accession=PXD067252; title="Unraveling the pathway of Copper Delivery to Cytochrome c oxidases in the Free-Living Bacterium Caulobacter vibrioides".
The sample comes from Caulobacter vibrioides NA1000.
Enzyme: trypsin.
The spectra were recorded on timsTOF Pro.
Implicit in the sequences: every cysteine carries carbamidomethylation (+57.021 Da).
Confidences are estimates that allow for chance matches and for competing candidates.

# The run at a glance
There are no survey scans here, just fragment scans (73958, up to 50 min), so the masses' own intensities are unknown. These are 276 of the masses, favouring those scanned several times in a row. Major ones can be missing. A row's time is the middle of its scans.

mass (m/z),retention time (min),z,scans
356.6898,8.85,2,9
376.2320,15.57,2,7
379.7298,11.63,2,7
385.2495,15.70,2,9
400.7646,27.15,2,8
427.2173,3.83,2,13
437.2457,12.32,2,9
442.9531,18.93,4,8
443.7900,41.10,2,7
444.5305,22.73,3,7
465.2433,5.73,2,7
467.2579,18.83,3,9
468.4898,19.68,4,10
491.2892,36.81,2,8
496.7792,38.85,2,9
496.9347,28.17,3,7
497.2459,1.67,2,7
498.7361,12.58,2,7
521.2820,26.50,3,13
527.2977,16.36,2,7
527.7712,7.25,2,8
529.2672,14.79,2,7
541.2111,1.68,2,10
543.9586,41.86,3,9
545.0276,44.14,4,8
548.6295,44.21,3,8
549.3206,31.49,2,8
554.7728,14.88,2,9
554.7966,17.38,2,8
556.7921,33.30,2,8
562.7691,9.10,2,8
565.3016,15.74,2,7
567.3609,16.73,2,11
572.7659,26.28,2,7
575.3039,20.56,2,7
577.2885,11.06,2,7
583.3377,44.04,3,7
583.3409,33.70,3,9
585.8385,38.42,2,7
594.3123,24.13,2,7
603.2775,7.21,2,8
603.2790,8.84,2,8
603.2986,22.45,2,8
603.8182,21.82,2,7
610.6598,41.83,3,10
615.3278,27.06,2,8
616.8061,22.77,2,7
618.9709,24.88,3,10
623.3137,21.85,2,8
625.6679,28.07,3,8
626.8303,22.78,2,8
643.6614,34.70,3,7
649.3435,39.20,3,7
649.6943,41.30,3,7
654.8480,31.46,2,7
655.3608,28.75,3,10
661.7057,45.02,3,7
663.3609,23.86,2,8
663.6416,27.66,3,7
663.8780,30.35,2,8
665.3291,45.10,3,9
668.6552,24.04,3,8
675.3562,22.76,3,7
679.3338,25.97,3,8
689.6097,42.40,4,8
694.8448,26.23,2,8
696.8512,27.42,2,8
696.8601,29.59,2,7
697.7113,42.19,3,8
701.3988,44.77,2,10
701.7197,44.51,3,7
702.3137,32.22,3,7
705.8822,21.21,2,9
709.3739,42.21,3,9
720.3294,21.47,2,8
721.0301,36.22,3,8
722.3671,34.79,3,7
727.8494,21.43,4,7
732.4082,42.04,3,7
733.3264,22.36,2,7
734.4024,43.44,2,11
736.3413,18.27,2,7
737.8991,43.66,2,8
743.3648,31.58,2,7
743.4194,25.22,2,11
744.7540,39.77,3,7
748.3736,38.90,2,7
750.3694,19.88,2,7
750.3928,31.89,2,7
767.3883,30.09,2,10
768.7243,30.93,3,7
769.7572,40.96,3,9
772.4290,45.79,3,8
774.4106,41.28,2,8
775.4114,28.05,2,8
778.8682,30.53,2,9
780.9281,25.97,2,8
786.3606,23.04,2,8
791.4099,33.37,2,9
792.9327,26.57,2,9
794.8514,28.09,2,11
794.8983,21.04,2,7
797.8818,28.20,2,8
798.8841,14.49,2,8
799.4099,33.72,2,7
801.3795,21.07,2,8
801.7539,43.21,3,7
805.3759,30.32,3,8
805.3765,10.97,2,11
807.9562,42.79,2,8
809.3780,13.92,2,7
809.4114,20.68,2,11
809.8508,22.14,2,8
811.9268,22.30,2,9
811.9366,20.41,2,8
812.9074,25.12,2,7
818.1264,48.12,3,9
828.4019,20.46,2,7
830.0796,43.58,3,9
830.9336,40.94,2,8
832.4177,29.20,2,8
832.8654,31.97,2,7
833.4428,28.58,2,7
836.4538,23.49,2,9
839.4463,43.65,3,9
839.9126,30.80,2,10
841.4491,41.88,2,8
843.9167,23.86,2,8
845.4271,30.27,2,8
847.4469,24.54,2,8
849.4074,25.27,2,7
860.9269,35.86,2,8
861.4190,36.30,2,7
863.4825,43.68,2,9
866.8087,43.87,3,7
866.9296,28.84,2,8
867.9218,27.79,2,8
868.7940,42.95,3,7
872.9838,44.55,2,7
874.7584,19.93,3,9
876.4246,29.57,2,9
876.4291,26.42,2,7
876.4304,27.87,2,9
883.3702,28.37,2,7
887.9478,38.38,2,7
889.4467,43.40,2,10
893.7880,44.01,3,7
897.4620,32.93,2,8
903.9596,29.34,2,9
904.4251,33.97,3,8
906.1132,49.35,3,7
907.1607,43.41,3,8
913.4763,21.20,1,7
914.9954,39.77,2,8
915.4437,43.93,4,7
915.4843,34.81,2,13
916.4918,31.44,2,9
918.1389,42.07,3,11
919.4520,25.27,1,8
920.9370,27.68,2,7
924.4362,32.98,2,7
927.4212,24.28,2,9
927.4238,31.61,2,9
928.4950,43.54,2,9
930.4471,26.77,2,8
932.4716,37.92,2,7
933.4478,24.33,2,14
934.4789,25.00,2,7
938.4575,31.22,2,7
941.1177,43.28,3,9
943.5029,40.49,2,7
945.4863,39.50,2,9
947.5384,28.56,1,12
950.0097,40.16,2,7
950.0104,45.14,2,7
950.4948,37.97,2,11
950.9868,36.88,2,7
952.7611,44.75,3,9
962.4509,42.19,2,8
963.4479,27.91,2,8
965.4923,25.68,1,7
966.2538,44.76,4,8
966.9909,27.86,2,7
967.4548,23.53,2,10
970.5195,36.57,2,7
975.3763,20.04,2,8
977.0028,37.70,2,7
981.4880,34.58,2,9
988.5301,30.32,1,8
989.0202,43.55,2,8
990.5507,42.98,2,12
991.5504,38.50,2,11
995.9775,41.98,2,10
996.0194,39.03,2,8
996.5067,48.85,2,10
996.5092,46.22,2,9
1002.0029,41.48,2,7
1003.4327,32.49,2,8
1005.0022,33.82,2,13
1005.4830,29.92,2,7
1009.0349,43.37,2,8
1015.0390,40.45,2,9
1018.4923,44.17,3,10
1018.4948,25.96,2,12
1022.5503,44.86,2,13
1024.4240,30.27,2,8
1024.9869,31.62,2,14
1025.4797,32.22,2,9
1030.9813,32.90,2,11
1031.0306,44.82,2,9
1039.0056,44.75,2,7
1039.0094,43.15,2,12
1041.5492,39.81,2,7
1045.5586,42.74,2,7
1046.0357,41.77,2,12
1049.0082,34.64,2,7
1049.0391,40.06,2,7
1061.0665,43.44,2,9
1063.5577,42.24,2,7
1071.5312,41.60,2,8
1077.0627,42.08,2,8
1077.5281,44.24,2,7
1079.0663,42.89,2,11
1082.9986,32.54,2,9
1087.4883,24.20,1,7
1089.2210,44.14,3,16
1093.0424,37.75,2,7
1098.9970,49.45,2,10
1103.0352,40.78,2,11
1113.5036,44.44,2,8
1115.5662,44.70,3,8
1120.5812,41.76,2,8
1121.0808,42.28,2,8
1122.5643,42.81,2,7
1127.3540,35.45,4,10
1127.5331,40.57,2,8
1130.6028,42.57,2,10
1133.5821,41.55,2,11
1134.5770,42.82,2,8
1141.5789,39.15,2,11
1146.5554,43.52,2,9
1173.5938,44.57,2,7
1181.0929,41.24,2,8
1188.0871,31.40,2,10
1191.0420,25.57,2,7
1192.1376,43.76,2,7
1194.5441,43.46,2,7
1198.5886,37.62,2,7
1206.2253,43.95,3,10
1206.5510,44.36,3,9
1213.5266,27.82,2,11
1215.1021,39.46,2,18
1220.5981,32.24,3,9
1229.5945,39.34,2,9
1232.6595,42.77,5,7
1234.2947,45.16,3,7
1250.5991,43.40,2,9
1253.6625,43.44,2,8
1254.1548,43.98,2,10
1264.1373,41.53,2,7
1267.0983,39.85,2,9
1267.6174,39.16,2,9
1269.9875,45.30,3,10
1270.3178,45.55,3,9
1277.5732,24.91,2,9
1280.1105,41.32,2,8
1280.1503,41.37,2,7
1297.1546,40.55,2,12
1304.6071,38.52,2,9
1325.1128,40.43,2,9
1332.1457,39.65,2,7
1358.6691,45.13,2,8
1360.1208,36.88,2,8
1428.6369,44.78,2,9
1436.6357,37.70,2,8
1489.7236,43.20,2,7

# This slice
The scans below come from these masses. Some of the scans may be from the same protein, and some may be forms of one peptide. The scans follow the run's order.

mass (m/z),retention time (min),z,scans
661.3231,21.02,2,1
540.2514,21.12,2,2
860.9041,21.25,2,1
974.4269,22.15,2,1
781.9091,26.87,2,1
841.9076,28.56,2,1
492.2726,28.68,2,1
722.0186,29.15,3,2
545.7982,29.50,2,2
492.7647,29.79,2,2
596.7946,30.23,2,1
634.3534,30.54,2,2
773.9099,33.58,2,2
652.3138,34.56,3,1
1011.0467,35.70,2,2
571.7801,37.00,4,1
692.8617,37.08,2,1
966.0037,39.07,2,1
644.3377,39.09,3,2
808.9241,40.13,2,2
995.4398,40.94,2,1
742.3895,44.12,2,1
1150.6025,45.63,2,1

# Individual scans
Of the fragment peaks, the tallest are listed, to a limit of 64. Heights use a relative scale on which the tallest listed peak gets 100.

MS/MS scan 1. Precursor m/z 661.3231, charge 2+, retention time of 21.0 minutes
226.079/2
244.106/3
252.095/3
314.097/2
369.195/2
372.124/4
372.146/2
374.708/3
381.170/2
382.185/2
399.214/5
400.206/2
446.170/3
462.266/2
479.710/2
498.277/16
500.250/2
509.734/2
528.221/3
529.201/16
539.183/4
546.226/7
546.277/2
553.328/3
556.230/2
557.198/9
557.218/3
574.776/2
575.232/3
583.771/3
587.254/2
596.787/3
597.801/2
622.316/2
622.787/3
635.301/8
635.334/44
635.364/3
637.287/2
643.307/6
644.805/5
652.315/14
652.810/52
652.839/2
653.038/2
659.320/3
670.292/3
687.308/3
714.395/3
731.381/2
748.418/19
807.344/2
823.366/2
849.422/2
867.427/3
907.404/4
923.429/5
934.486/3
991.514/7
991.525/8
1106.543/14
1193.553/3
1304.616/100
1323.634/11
Annotated peaks: precursor-NH3++ 652.810, y5 635.334, y6 748.418, y4 498.277, y9 1106.543, precursor-H2O++ 652.315, b5-NH3 557.198, y8 991.525, b8 923.429, y3 399.214, y7 934.486, y6++ 374.708, b6-NH3 670.292, b6 687.308, internal GW 244.106, b3-NH3 314.097, b7-NH3 807.344, y3-NH3 382.185, y6-NH3 731.381
Peptide: QSDGWIHVHSR
Confidence in the match: 99%

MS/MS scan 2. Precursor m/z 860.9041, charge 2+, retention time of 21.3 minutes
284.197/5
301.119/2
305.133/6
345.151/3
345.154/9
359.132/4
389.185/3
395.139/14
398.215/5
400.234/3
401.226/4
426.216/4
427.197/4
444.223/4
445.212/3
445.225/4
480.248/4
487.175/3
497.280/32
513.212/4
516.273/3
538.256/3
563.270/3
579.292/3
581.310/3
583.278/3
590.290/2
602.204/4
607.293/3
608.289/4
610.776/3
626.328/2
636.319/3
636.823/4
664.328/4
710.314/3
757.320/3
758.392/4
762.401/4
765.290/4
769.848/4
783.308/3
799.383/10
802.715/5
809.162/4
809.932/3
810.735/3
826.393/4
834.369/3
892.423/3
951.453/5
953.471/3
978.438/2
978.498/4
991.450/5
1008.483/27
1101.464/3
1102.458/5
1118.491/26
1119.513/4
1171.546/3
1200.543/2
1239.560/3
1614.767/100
Annotated peaks: none
Peptide: no confident match

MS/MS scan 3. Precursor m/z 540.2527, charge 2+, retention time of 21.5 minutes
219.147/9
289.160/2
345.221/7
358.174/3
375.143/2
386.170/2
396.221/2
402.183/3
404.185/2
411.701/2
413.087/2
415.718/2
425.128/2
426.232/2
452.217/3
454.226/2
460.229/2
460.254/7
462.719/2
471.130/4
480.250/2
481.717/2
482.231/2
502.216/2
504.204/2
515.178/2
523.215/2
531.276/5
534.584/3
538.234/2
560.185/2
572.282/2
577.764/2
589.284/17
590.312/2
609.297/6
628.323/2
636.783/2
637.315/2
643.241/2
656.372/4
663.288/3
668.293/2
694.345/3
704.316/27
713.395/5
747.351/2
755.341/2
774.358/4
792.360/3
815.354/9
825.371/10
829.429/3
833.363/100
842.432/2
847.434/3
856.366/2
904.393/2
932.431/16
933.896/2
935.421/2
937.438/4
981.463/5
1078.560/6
Annotated peaks: y7 833.363, y6 704.316, y5 589.284, y8 932.431, a2 219.147, y7-H2O 815.354, y3 345.221, y4 460.254, b3-H2O 358.174
Peptide: FVEDEDAVR
Confidence in the match: 99%

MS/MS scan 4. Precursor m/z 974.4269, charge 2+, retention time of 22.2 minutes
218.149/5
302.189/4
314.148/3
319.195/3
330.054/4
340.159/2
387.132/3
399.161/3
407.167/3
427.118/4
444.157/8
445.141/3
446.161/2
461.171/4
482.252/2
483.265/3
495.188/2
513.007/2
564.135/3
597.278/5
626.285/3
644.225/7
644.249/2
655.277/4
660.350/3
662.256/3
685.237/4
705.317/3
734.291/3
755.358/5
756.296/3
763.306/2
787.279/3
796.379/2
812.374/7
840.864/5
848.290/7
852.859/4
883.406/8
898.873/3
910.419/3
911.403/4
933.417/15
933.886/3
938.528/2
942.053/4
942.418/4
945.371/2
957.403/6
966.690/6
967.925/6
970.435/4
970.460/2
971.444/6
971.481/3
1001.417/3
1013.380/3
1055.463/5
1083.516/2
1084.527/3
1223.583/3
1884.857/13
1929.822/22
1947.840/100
Annotated peaks: precursor 1947.840, y9 883.406, b4-NH3 444.157, b6-NH3 644.225, b8-NH3 848.290, y8 812.374, y5 597.278, y7 755.358, y2 218.149, b4 461.171, precursor-CH4SO++ 942.418, y3 319.195, y11 isotope 1084.527, b3 314.148, y13-CH4SO 1223.583, y11 1083.516, y10 970.460, y4 482.252
Peptide: QGQM[Oxidation]AEGM[Oxidation]LSAGGTDYTAK
Confidence in the match: 99%

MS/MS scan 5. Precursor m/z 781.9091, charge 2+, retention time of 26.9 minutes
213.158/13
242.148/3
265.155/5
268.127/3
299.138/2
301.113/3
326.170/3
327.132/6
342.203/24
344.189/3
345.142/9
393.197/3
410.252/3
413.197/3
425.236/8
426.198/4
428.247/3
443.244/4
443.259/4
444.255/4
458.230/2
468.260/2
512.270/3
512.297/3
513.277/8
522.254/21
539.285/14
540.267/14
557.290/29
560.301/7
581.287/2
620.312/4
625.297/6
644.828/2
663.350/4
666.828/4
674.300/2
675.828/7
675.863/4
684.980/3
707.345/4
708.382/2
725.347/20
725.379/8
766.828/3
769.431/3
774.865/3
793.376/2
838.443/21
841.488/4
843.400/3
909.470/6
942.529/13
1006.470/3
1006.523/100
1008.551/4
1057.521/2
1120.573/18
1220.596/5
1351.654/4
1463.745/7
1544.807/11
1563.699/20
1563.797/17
Annotated peaks: y10 1006.523, b5 557.290, b3 342.203, y8 838.443, y7 725.347, y11 1120.573, b5-NH3 540.267, b5-H2O 539.285, b2 213.158, y10-CH4SO 942.529, internal ETN 345.142, b7 725.379, b4-H2O 425.236, y13++ 675.828, y6-CH4SO 560.301, y14 1463.745, internal ETN-H2O 327.132, y9 909.470, b4 443.244, y13-H2O++ 666.828, y7-H2O 707.345
Peptide: VLETNPALTTM[Oxidation]TGAK
Confidence in the match: 99%

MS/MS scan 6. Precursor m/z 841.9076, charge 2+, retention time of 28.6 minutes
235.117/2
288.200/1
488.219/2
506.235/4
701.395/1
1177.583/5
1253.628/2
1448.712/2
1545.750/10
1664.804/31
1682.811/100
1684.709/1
Annotated peaks: precursor 1682.811, y14 1545.750, y10 1177.583, b5 506.235, b5-H2O 488.219, b2 235.117, y13 1448.712, y6 701.395, y2 288.200
Peptide: HPVGDPSYEGLNEIR
Confidence in the match: 90%

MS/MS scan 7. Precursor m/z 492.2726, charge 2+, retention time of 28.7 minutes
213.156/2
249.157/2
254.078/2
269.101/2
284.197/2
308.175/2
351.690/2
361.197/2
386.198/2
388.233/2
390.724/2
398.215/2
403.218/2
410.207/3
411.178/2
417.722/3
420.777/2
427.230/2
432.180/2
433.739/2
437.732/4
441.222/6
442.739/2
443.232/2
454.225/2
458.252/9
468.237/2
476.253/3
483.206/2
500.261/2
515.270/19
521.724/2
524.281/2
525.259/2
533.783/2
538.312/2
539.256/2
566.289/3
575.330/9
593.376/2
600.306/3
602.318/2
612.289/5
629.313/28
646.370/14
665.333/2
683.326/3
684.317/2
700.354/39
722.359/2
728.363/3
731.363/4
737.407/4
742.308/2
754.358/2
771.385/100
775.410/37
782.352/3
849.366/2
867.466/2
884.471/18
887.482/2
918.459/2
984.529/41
Annotated peaks: y7 771.385, y6 700.354, y5 629.313, y4 515.270, y8 884.471, y3 458.252, y3-NH3 441.222, y5-NH3 612.289, y6-NH3 683.326, b2 213.156, y7++ 386.198, y7-NH3 754.358, y2 361.197, y8++ 442.739, b3 284.197
Peptide: VLAANGPWR
Confidence in the match: 99%

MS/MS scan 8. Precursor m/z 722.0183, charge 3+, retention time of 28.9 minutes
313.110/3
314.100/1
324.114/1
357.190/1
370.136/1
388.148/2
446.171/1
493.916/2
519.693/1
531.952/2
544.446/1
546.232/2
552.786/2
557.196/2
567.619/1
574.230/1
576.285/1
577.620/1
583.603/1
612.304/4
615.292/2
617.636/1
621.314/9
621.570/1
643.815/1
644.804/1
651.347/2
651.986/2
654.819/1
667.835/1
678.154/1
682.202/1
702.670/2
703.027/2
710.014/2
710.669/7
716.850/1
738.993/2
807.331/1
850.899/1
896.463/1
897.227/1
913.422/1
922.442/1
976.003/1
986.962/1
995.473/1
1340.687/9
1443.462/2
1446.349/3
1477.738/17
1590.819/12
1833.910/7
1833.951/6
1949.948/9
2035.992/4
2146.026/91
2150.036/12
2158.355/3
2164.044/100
Compared with scan 1, the neutral mass is about 842.40 Da heavier. Shifted by that mass: that scan's y4 to 1340.687 (y12 here), y5 to 1477.738 (y13 here), y6 to 1590.819 (y14 here), y8 to 1833.910 (y16 here).
Annotated peaks: precursor 2164.044, y13 1477.738, y14 1590.819, y11++ 621.314, y12 1340.687, y16 1833.910, y11-H2O++ 612.304, y18 2035.992, b3-H2O 313.110, b5-NH3 557.196, y10++ 552.786, b4 388.148, a5 546.232, b3-NH3 314.100, b4-H2O 370.136, b15++ 850.899, internal GWI 357.190, b17-NH3++ 913.422, b18++ 995.473, b18-NH3++ 986.962, internal SDGW 446.171, b5 574.230, b11-NH3++ 643.815
Peptide: QSDGWIHVHSRPNEGAAFR
Confidence in the match: 99%

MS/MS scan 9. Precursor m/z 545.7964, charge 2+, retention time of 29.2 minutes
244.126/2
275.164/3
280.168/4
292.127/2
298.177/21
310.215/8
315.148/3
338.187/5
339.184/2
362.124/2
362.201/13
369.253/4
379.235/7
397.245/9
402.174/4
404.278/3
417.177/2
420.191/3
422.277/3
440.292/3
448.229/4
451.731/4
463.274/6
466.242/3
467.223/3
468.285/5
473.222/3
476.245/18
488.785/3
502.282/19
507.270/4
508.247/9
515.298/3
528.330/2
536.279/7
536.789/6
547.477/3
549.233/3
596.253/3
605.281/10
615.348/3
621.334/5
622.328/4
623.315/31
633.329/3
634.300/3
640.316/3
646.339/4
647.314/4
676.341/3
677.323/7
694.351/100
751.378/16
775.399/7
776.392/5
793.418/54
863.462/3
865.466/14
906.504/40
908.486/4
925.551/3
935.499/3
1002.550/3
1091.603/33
Annotated peaks: y6 694.351, y7 793.418, y8 906.504, y5 623.315, b3 298.177, y9++ 502.282, y4 476.245, y3 362.201, b4 397.245, internal PLV 310.215, y6-NH3 677.323, b4-H2O 379.235, precursor-H2O++ 536.789, b5 468.285, y7-NH3 776.392, b3-H2O 280.168, b6 615.348, internal AFNS 420.191, y6-H2O 676.341
Peptide: SPLVAFNSQK
Confidence in the match: 99%
Probably mixed in: SHLEIFGER (2+), giving b4 467.223, y4 508.247, y5 621.334, y7 863.462

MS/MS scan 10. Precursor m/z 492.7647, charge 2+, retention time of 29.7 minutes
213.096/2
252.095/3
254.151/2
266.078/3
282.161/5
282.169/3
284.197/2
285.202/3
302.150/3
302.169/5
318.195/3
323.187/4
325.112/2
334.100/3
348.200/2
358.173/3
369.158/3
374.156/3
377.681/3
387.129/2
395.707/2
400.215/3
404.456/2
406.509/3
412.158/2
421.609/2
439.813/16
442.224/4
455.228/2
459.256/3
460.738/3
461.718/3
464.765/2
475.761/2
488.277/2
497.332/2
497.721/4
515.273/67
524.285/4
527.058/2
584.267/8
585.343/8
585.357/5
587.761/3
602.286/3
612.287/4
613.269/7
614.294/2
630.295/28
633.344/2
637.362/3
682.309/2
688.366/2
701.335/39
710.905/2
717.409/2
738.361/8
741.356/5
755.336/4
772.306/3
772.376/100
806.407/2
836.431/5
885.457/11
Against scan 7, this peptide measures about 0.98 Da heavier. Recurring here: that scan's b3 and y4. Moved by the same mass: scan 7's y5 to 630.295, y6 to 701.335, y7 to 772.376, y8 to 885.457.
Annotated peaks: y7 772.376, y4 515.273, y6 701.335, y5 630.295, y8 885.457, y5-NH3 613.269, b3 284.197
Peptide: VLAAN[Deamidated]GPWR
Confidence in the match: 99%

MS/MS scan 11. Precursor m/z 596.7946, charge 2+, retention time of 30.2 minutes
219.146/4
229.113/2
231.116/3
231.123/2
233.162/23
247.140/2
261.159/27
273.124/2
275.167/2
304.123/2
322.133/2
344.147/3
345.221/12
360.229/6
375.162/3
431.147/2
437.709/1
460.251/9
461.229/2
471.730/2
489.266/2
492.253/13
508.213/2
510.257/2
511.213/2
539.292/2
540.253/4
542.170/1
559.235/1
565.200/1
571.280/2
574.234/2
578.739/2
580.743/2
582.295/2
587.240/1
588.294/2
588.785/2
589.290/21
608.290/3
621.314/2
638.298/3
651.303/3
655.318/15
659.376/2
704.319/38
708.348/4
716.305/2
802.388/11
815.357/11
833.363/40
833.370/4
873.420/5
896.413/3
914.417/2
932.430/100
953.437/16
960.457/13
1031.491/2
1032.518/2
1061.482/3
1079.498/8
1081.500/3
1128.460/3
Against scan 3, this peptide measures about 113.08 Da heavier. Recurring here: scan 3's y3, y4, y5, y6, y7 and y8.
Annotated peaks: y8 932.430, y7 833.363, y6 704.319, b2 261.159, a2 233.162, y5 589.290, y3 345.221, y7-H2O 815.357, y4 460.251, y9 1079.498, b3 360.229, y9++ 540.253, y6-NH3++ 344.147, y9-H2O 1061.482, y8-H2O 914.417, y5-H2O 571.280, b4 489.266
Peptide: LFVEDEDAVR
Confidence in the match: 99%

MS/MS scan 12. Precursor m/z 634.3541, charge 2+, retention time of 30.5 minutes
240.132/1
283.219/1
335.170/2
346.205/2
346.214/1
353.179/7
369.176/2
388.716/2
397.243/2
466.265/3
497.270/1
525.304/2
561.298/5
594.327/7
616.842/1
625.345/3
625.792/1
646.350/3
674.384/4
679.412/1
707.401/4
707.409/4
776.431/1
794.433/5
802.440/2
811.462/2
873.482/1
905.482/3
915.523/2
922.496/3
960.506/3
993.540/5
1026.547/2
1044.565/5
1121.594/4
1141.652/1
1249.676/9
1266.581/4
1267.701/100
Annotated peaks: precursor 1267.701, b3 353.179, b5 594.327, y5 561.298, b9 993.540, b7 794.433, y6 674.384, b6 707.409, b10 1121.594, precursor-H2O++ 625.345, b8 922.496, b4 466.265, b8-NH3 905.482, y8 915.523, b3-H2O 335.170, y7 802.440, y9 1026.547, y3 346.205, a6 679.412, b7-H2O 776.431
Peptide: QIE[Dehydrated]LQLSQAQK
Confidence in the match: 50%

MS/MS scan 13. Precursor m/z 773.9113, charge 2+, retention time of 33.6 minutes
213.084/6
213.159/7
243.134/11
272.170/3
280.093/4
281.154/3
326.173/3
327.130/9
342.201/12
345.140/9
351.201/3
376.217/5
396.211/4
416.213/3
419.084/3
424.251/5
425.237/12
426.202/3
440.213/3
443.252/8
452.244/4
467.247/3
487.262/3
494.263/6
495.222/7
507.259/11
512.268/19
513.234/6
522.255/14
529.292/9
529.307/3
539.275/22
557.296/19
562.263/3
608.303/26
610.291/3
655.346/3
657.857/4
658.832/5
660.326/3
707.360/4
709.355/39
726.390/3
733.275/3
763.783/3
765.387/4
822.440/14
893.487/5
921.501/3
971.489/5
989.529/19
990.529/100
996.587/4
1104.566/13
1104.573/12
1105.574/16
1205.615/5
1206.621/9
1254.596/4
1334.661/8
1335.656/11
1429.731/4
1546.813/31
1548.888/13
Compared with scan 5, the neutral mass is about 16.00 Da lighter. The peaks in common include that scan's b2, b3, b4 and b5. Shifted by that mass: scan 5's y7 to 709.355, y8 to 822.440, y9 to 893.487, y10 to 990.529, y11 to 1104.573.
Annotated peaks: y10 990.529, y7 709.355, precursor 1546.813, y6 608.303, b5-H2O 539.275, b5 557.296, y8 822.440, b4-H2O 425.237, b3 342.201, y11 1104.573, y5 507.259, internal LE 243.134, y13 isotope 1335.656, internal ETN-H2O 327.130, internal ETN 345.140, b4 443.252, y13 1334.661, b2 213.159, y4 376.217, y13-H2O++ 658.832, y9 893.487, y12 1205.615, precursor-NH3++ 765.387, y14-H2O 1429.731, b7-H2O 707.360, y10-NH3++ 487.262, b9-H2O 921.501
Peptide: VLETNPALTTMTGAK
Confidence in the match: 99%

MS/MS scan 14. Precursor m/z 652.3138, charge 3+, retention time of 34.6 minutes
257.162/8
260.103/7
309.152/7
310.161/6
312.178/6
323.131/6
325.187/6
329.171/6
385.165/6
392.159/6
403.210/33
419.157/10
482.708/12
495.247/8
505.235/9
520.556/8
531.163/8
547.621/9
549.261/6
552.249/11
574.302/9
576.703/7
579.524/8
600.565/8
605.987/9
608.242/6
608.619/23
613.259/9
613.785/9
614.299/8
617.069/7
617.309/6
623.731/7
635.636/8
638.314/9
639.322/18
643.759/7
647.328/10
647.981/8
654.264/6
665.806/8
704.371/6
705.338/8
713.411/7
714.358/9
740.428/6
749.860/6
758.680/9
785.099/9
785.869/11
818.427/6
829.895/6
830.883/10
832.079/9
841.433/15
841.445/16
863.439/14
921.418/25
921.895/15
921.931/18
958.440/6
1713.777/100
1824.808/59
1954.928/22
Annotated peaks: y15 1713.777, y16-NH3 1824.808, y3 403.210, y16++ 921.418, precursor 1954.928, y6 714.358, y11++ 638.314, y5++ 309.152, b5 549.261, y5 617.309
Peptide: IQGSYMGSNRFPVDMPR
Confidence in the match: 90%

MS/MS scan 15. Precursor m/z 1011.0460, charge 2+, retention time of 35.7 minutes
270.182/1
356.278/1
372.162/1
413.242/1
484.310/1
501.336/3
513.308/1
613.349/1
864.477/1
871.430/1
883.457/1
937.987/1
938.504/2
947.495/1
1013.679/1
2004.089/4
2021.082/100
Annotated peaks: y5 501.336, b19++ 937.987, b6 613.349, b3 270.182, y8 864.477, y5-NH3 484.310
Peptide: AVVELTGGGVHHSFEAIGLK
Confidence in the match: 90%

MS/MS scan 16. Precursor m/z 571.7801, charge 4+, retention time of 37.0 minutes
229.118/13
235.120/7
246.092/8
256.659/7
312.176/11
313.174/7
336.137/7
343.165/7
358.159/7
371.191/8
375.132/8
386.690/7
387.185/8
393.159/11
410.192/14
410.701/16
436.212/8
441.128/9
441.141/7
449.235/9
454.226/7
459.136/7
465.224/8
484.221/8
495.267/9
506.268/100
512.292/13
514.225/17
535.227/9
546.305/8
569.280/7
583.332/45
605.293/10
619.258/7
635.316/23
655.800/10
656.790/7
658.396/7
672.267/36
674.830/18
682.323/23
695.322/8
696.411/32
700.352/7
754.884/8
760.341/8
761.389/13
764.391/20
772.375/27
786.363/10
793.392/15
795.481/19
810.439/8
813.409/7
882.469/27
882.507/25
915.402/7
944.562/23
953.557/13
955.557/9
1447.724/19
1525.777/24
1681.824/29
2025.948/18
Annotated peaks: y4 506.268, y15 1681.824, y6 772.375, y5 635.316, b6-H2O 682.323, y13 1447.724, y12++ 674.830, y18-NH3 2025.948, b7-H2O++ 410.192, internal MFGG 393.159, b12-H2O++ 655.800, b3 371.191, internal MFG 336.137, b4-H2O 454.226, y6++ 386.690
Peptide: QIETMPHVMFGGLAHEPAYR
Confidence in the match: 90%

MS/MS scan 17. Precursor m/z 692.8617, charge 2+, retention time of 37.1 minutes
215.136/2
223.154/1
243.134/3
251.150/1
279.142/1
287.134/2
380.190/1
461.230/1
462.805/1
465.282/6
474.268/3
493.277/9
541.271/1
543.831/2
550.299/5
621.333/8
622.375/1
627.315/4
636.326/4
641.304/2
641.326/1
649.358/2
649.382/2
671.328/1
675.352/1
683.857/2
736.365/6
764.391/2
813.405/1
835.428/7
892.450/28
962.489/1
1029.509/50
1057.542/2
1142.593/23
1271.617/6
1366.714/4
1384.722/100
Annotated peaks: precursor 1384.722, y9 1029.509, y8 892.450, y10 1142.593, b4 493.277, y5 621.333, y7 835.428, a4 465.282, y11 1271.617, y6 736.365, b5 550.299, y11++ 636.326, y11-H2O++ 627.315, y4 474.268, b2 243.134, precursor-H2O++ 683.857, b6 649.358, b7 764.391, a2 215.136, y2-NH3 287.134, internal ELH 380.190, internal LH-CO 223.154, internal LH 251.150
Peptide: IELHGVDFLGER
Confidence in the match: 99%

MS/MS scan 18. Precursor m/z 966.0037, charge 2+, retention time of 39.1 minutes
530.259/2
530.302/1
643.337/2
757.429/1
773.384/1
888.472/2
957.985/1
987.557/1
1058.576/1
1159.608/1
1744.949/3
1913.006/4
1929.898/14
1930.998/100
Annotated peaks: precursor 1930.998, y16 1744.949, y8 888.472, b5 530.259, b6 643.337, y5 530.302, y10 1058.576, y7 757.429, y11 1159.608, y9 987.557
Peptide: ADKSQLETAVMNLAVNAR
Confidence in the match: 90%

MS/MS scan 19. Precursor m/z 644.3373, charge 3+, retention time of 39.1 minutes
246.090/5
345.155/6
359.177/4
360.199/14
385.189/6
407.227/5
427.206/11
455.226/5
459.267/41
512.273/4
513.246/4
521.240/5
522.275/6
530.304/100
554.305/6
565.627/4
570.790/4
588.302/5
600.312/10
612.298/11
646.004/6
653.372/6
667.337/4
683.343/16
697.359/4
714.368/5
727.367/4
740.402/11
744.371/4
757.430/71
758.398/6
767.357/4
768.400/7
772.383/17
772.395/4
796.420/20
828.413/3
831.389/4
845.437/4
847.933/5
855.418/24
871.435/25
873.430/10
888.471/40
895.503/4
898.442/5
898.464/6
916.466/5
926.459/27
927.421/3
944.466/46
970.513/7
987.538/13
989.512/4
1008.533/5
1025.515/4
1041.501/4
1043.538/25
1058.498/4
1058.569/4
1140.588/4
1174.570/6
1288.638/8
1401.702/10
The same neutral mass as scan 18, at another charge and at about the same time. Shared peaks include scan 18's y5, y7, y8, y9 and y10.
Annotated peaks: y5 530.304, y7 757.430, b9 944.466, y4 459.267, y8 888.471, b9-H2O 926.459, b10 1043.538, b8-H2O 855.418, b7 772.383, y3 360.199, y9 987.538, y7-NH3 740.402, b13 1401.702, b8 873.430, y9-NH3 970.513, b11 1174.570, b10++ 522.275, internal MN 246.090, y10 1058.569, a8 845.437, internal MNL 359.177
Peptide: ADKSQLETAVMNLAVNAR
Confidence in the match: 99%

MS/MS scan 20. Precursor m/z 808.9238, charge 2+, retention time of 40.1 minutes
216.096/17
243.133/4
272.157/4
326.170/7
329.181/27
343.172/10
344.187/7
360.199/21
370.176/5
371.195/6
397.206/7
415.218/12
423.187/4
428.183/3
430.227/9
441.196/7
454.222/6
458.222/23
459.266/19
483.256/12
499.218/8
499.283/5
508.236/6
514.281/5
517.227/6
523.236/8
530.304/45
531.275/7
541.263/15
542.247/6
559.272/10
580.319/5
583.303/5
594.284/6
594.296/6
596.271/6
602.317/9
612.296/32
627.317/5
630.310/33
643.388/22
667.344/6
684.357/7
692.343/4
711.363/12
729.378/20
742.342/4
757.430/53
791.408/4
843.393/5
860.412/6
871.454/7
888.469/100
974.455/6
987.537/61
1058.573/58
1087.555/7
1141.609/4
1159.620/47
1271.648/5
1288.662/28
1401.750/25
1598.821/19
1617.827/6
Relative to scan 19, this peptide measures about 314.16 Da lighter. The peaks in common include scan 19's y3, y4, y5, y7, y8, y9 and y10. Moved by the same mass: that scan's b7 to 458.222 (b4 here), b8 to 559.272 (b5 here), b9 to 630.310 (b6 here), b10 to 729.378 (b7 here), b11 to 860.412 (b8 here).
Annotated peaks: y8 888.469, y9 987.537, y10 1058.573, y7 757.430, y11 1159.620, y5 530.304, b6 630.310, b6-H2O 612.296, y12 1288.662, b3 329.181, y13 1401.750, b4 458.222, y6 643.388, y3 360.199, b7 729.378, y4 459.266, b2 216.096, b5-H2O 541.263, internal LETA 415.218, b7-H2O 711.363, y3-NH3 343.172, b5 559.272, a4 430.227, b10 1087.555, y8-NH3 871.454, b4-NH3 441.196, a5 531.275, b9 974.455, b8 860.412, b5-NH3 542.247, b8-NH3 843.393, y12-NH3 1271.648, y11++ 580.319, y11-H2O 1141.609, internal TAV 272.157, internal LE 243.133
Peptide: SQLETAVMNLAVNAR
Confidence in the match: 99%

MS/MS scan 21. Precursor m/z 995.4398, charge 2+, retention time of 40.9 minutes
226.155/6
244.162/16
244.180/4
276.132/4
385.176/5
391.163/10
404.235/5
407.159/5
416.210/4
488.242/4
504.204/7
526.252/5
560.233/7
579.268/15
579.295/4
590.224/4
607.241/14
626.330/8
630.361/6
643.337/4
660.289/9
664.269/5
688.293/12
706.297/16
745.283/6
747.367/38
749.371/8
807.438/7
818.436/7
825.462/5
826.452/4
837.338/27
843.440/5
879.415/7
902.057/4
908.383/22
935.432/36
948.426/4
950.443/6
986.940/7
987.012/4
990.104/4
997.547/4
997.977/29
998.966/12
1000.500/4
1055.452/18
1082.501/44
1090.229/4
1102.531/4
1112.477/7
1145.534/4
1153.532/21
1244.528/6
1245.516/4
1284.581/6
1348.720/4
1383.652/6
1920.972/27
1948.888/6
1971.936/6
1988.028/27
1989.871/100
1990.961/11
Annotated peaks: precursor 1989.871, y10 1082.501, y7 747.367, y9 935.432, b8 837.338, b9 908.383, y11 1153.532, b10 1055.452, b7 706.297, y2 244.162, y5 579.268, b6 607.241, b7-H2O 688.293, b4 391.163, b11 1112.477, precursor-NH3++ 986.940, y13 1383.652, y2-H2O 226.155, y12 1284.581, internal AYGD 407.159, b3 276.132, y4 416.210
Peptide: FGADSEVMAFGMPAYGDPK
Confidence in the match: 99%

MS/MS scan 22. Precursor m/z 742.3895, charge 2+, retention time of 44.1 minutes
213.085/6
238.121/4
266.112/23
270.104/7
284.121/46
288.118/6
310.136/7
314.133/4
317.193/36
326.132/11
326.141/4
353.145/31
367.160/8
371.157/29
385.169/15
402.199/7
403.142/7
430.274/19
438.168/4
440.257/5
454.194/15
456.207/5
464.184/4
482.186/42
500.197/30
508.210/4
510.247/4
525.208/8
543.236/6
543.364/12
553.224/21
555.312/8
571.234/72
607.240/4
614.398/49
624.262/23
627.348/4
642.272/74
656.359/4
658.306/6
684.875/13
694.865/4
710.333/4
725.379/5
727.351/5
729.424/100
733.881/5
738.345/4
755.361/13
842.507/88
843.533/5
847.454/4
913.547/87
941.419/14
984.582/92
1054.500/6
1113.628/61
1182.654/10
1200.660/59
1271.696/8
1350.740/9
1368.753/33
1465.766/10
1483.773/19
Annotated peaks: y7 729.424, y10 984.582, y8 842.507, y9 913.547, b7 642.272, b6 571.234, y11 1113.628, y12 1200.660, y6 614.398, b3 284.121, b5-H2O 482.186, y3 317.193, y14 1368.753, b4-H2O 353.145, b5 500.197, b4 371.157, b7-H2O 624.262, b3-H2O 266.112, b6-H2O 553.224, y4 430.274, precursor 1483.773, internal PASE 385.169, b10 941.419, y14++ 684.875, b8 755.361, y5 543.364, y12-H2O 1182.654, y14-H2O 1350.740, y13 1271.696, b2 213.085, b11 1054.500, internal ASE 288.118, internal PASEA 456.207, precursor-NH3++ 733.881, y13-H2O++ 627.348
Peptide: DPASEAALDALLAAR
Confidence in the match: 99%

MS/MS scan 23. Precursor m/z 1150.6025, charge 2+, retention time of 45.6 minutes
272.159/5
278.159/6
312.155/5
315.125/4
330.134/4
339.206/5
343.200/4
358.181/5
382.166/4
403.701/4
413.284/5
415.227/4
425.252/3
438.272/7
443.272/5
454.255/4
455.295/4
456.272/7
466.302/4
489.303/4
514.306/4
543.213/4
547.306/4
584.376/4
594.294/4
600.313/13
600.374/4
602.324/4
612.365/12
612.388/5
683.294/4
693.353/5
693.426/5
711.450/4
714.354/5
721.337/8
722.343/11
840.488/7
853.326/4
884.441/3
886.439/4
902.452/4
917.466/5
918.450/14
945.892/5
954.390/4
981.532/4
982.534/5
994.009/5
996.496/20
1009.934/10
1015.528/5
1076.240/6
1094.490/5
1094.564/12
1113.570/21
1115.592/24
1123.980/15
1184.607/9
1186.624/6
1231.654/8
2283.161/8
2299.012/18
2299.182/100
Annotated peaks: y10 1113.570, b7 612.365, y13-NH3++ 722.343, y11 1184.607, y6 721.337, b9 840.488, b5-H2O 438.272, y8 917.466, b8-H2O 693.426, b3 272.159, b4 343.200, b8 711.450
Peptide: TLGAIGVVEFEAPVPVSDLCAR
Confidence in the match: 90%

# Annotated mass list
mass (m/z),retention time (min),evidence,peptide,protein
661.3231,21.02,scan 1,QSDGWIHVHSR,cckA
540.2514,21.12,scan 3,FVEDEDAVR,cckA
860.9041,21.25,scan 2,unknown,-
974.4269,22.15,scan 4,QGQM[Oxidation]AEGM[Oxidation]LSAGGTDYTAK,cckA
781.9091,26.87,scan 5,VLETNPALTTM[Oxidation]TGAK,cckA
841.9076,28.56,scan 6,HPVGDPSYEGLNEIR,cckA
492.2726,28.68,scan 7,VLAANGPWR,cckA
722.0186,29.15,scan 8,QSDGWIHVHSRPNEGAAFR,cckA
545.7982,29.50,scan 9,SPLVAFNSQK,YdhG-like domain-containing protein (A0A0H3C780)
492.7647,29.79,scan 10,VLAAN[Deamidated]GPWR,cckA
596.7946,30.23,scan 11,LFVEDEDAVR,cckA
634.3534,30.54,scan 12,QIE[Dehydrated]LQLSQAQK (uncertain),"cckA, if the peptide is right"
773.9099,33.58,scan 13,VLETNPALTTMTGAK,cckA
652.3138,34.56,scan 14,IQGSYMGSNRFPVDMPR,NAD/mycothiol-dependent formaldehyde dehydrogenase (A0A0H3CBH0)
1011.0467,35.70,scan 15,AVVELTGGGVHHSFEAIGLK,NAD/mycothiol-dependent formaldehyde dehydrogenase (A0A0H3CBH0)
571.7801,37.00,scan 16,QIETMPHVMFGGLAHEPAYR,bioA
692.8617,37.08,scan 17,IELHGVDFLGER,NAD/mycothiol-dependent formaldehyde dehydrogenase (A0A0H3CBH0)
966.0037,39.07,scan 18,ADKSQLETAVMNLAVNAR,cckA
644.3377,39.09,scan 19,ADKSQLETAVMNLAVNAR,cckA
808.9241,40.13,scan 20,SQLETAVMNLAVNAR,cckA
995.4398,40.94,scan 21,FGADSEVMAFGMPAYGDPK,YdhG-like domain-containing protein (A0A0H3C780)
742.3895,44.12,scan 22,DPASEAALDALLAAR,bioA
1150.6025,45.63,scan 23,TLGAIGVVEFEAPVPVSDLCAR,bioA

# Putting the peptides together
- Scans 1, 3, 4, 5, 6, 7, 8, 10, 11, 13, 18, 19 and 20: 10 peptides of histidine kinase (cckA, A0A0H3C8Q4). These scans cover residues 102-110, 137-155, 221-235, 342-356, 419-436, 519-537 and 574-583 of its 691 residues. Scan 12 may belong here too.
- Scans 9 and 21: 2 peptides of YdhG-like domain-containing protein (CCNA_01383, A0A0H3C780). These scans cover residues 35-63 of its 120 residues.
- Scans 14, 15 and 17: 3 peptides of NAD/mycothiol-dependent formaldehyde dehydrogenase (CCNA_03124, A0A0H3CBH0). These scans cover residues 245-264, 292-303 and 305-321 of its 366 residues.
- Scans 16, 22 and 23: 3 peptides of Adenosylmethionine-8-amino-7-oxononanoate aminotransferase (bioA, A0A0H3C742). These scans cover residues 72-91, 182-196 and 357-378 of its 420 residues.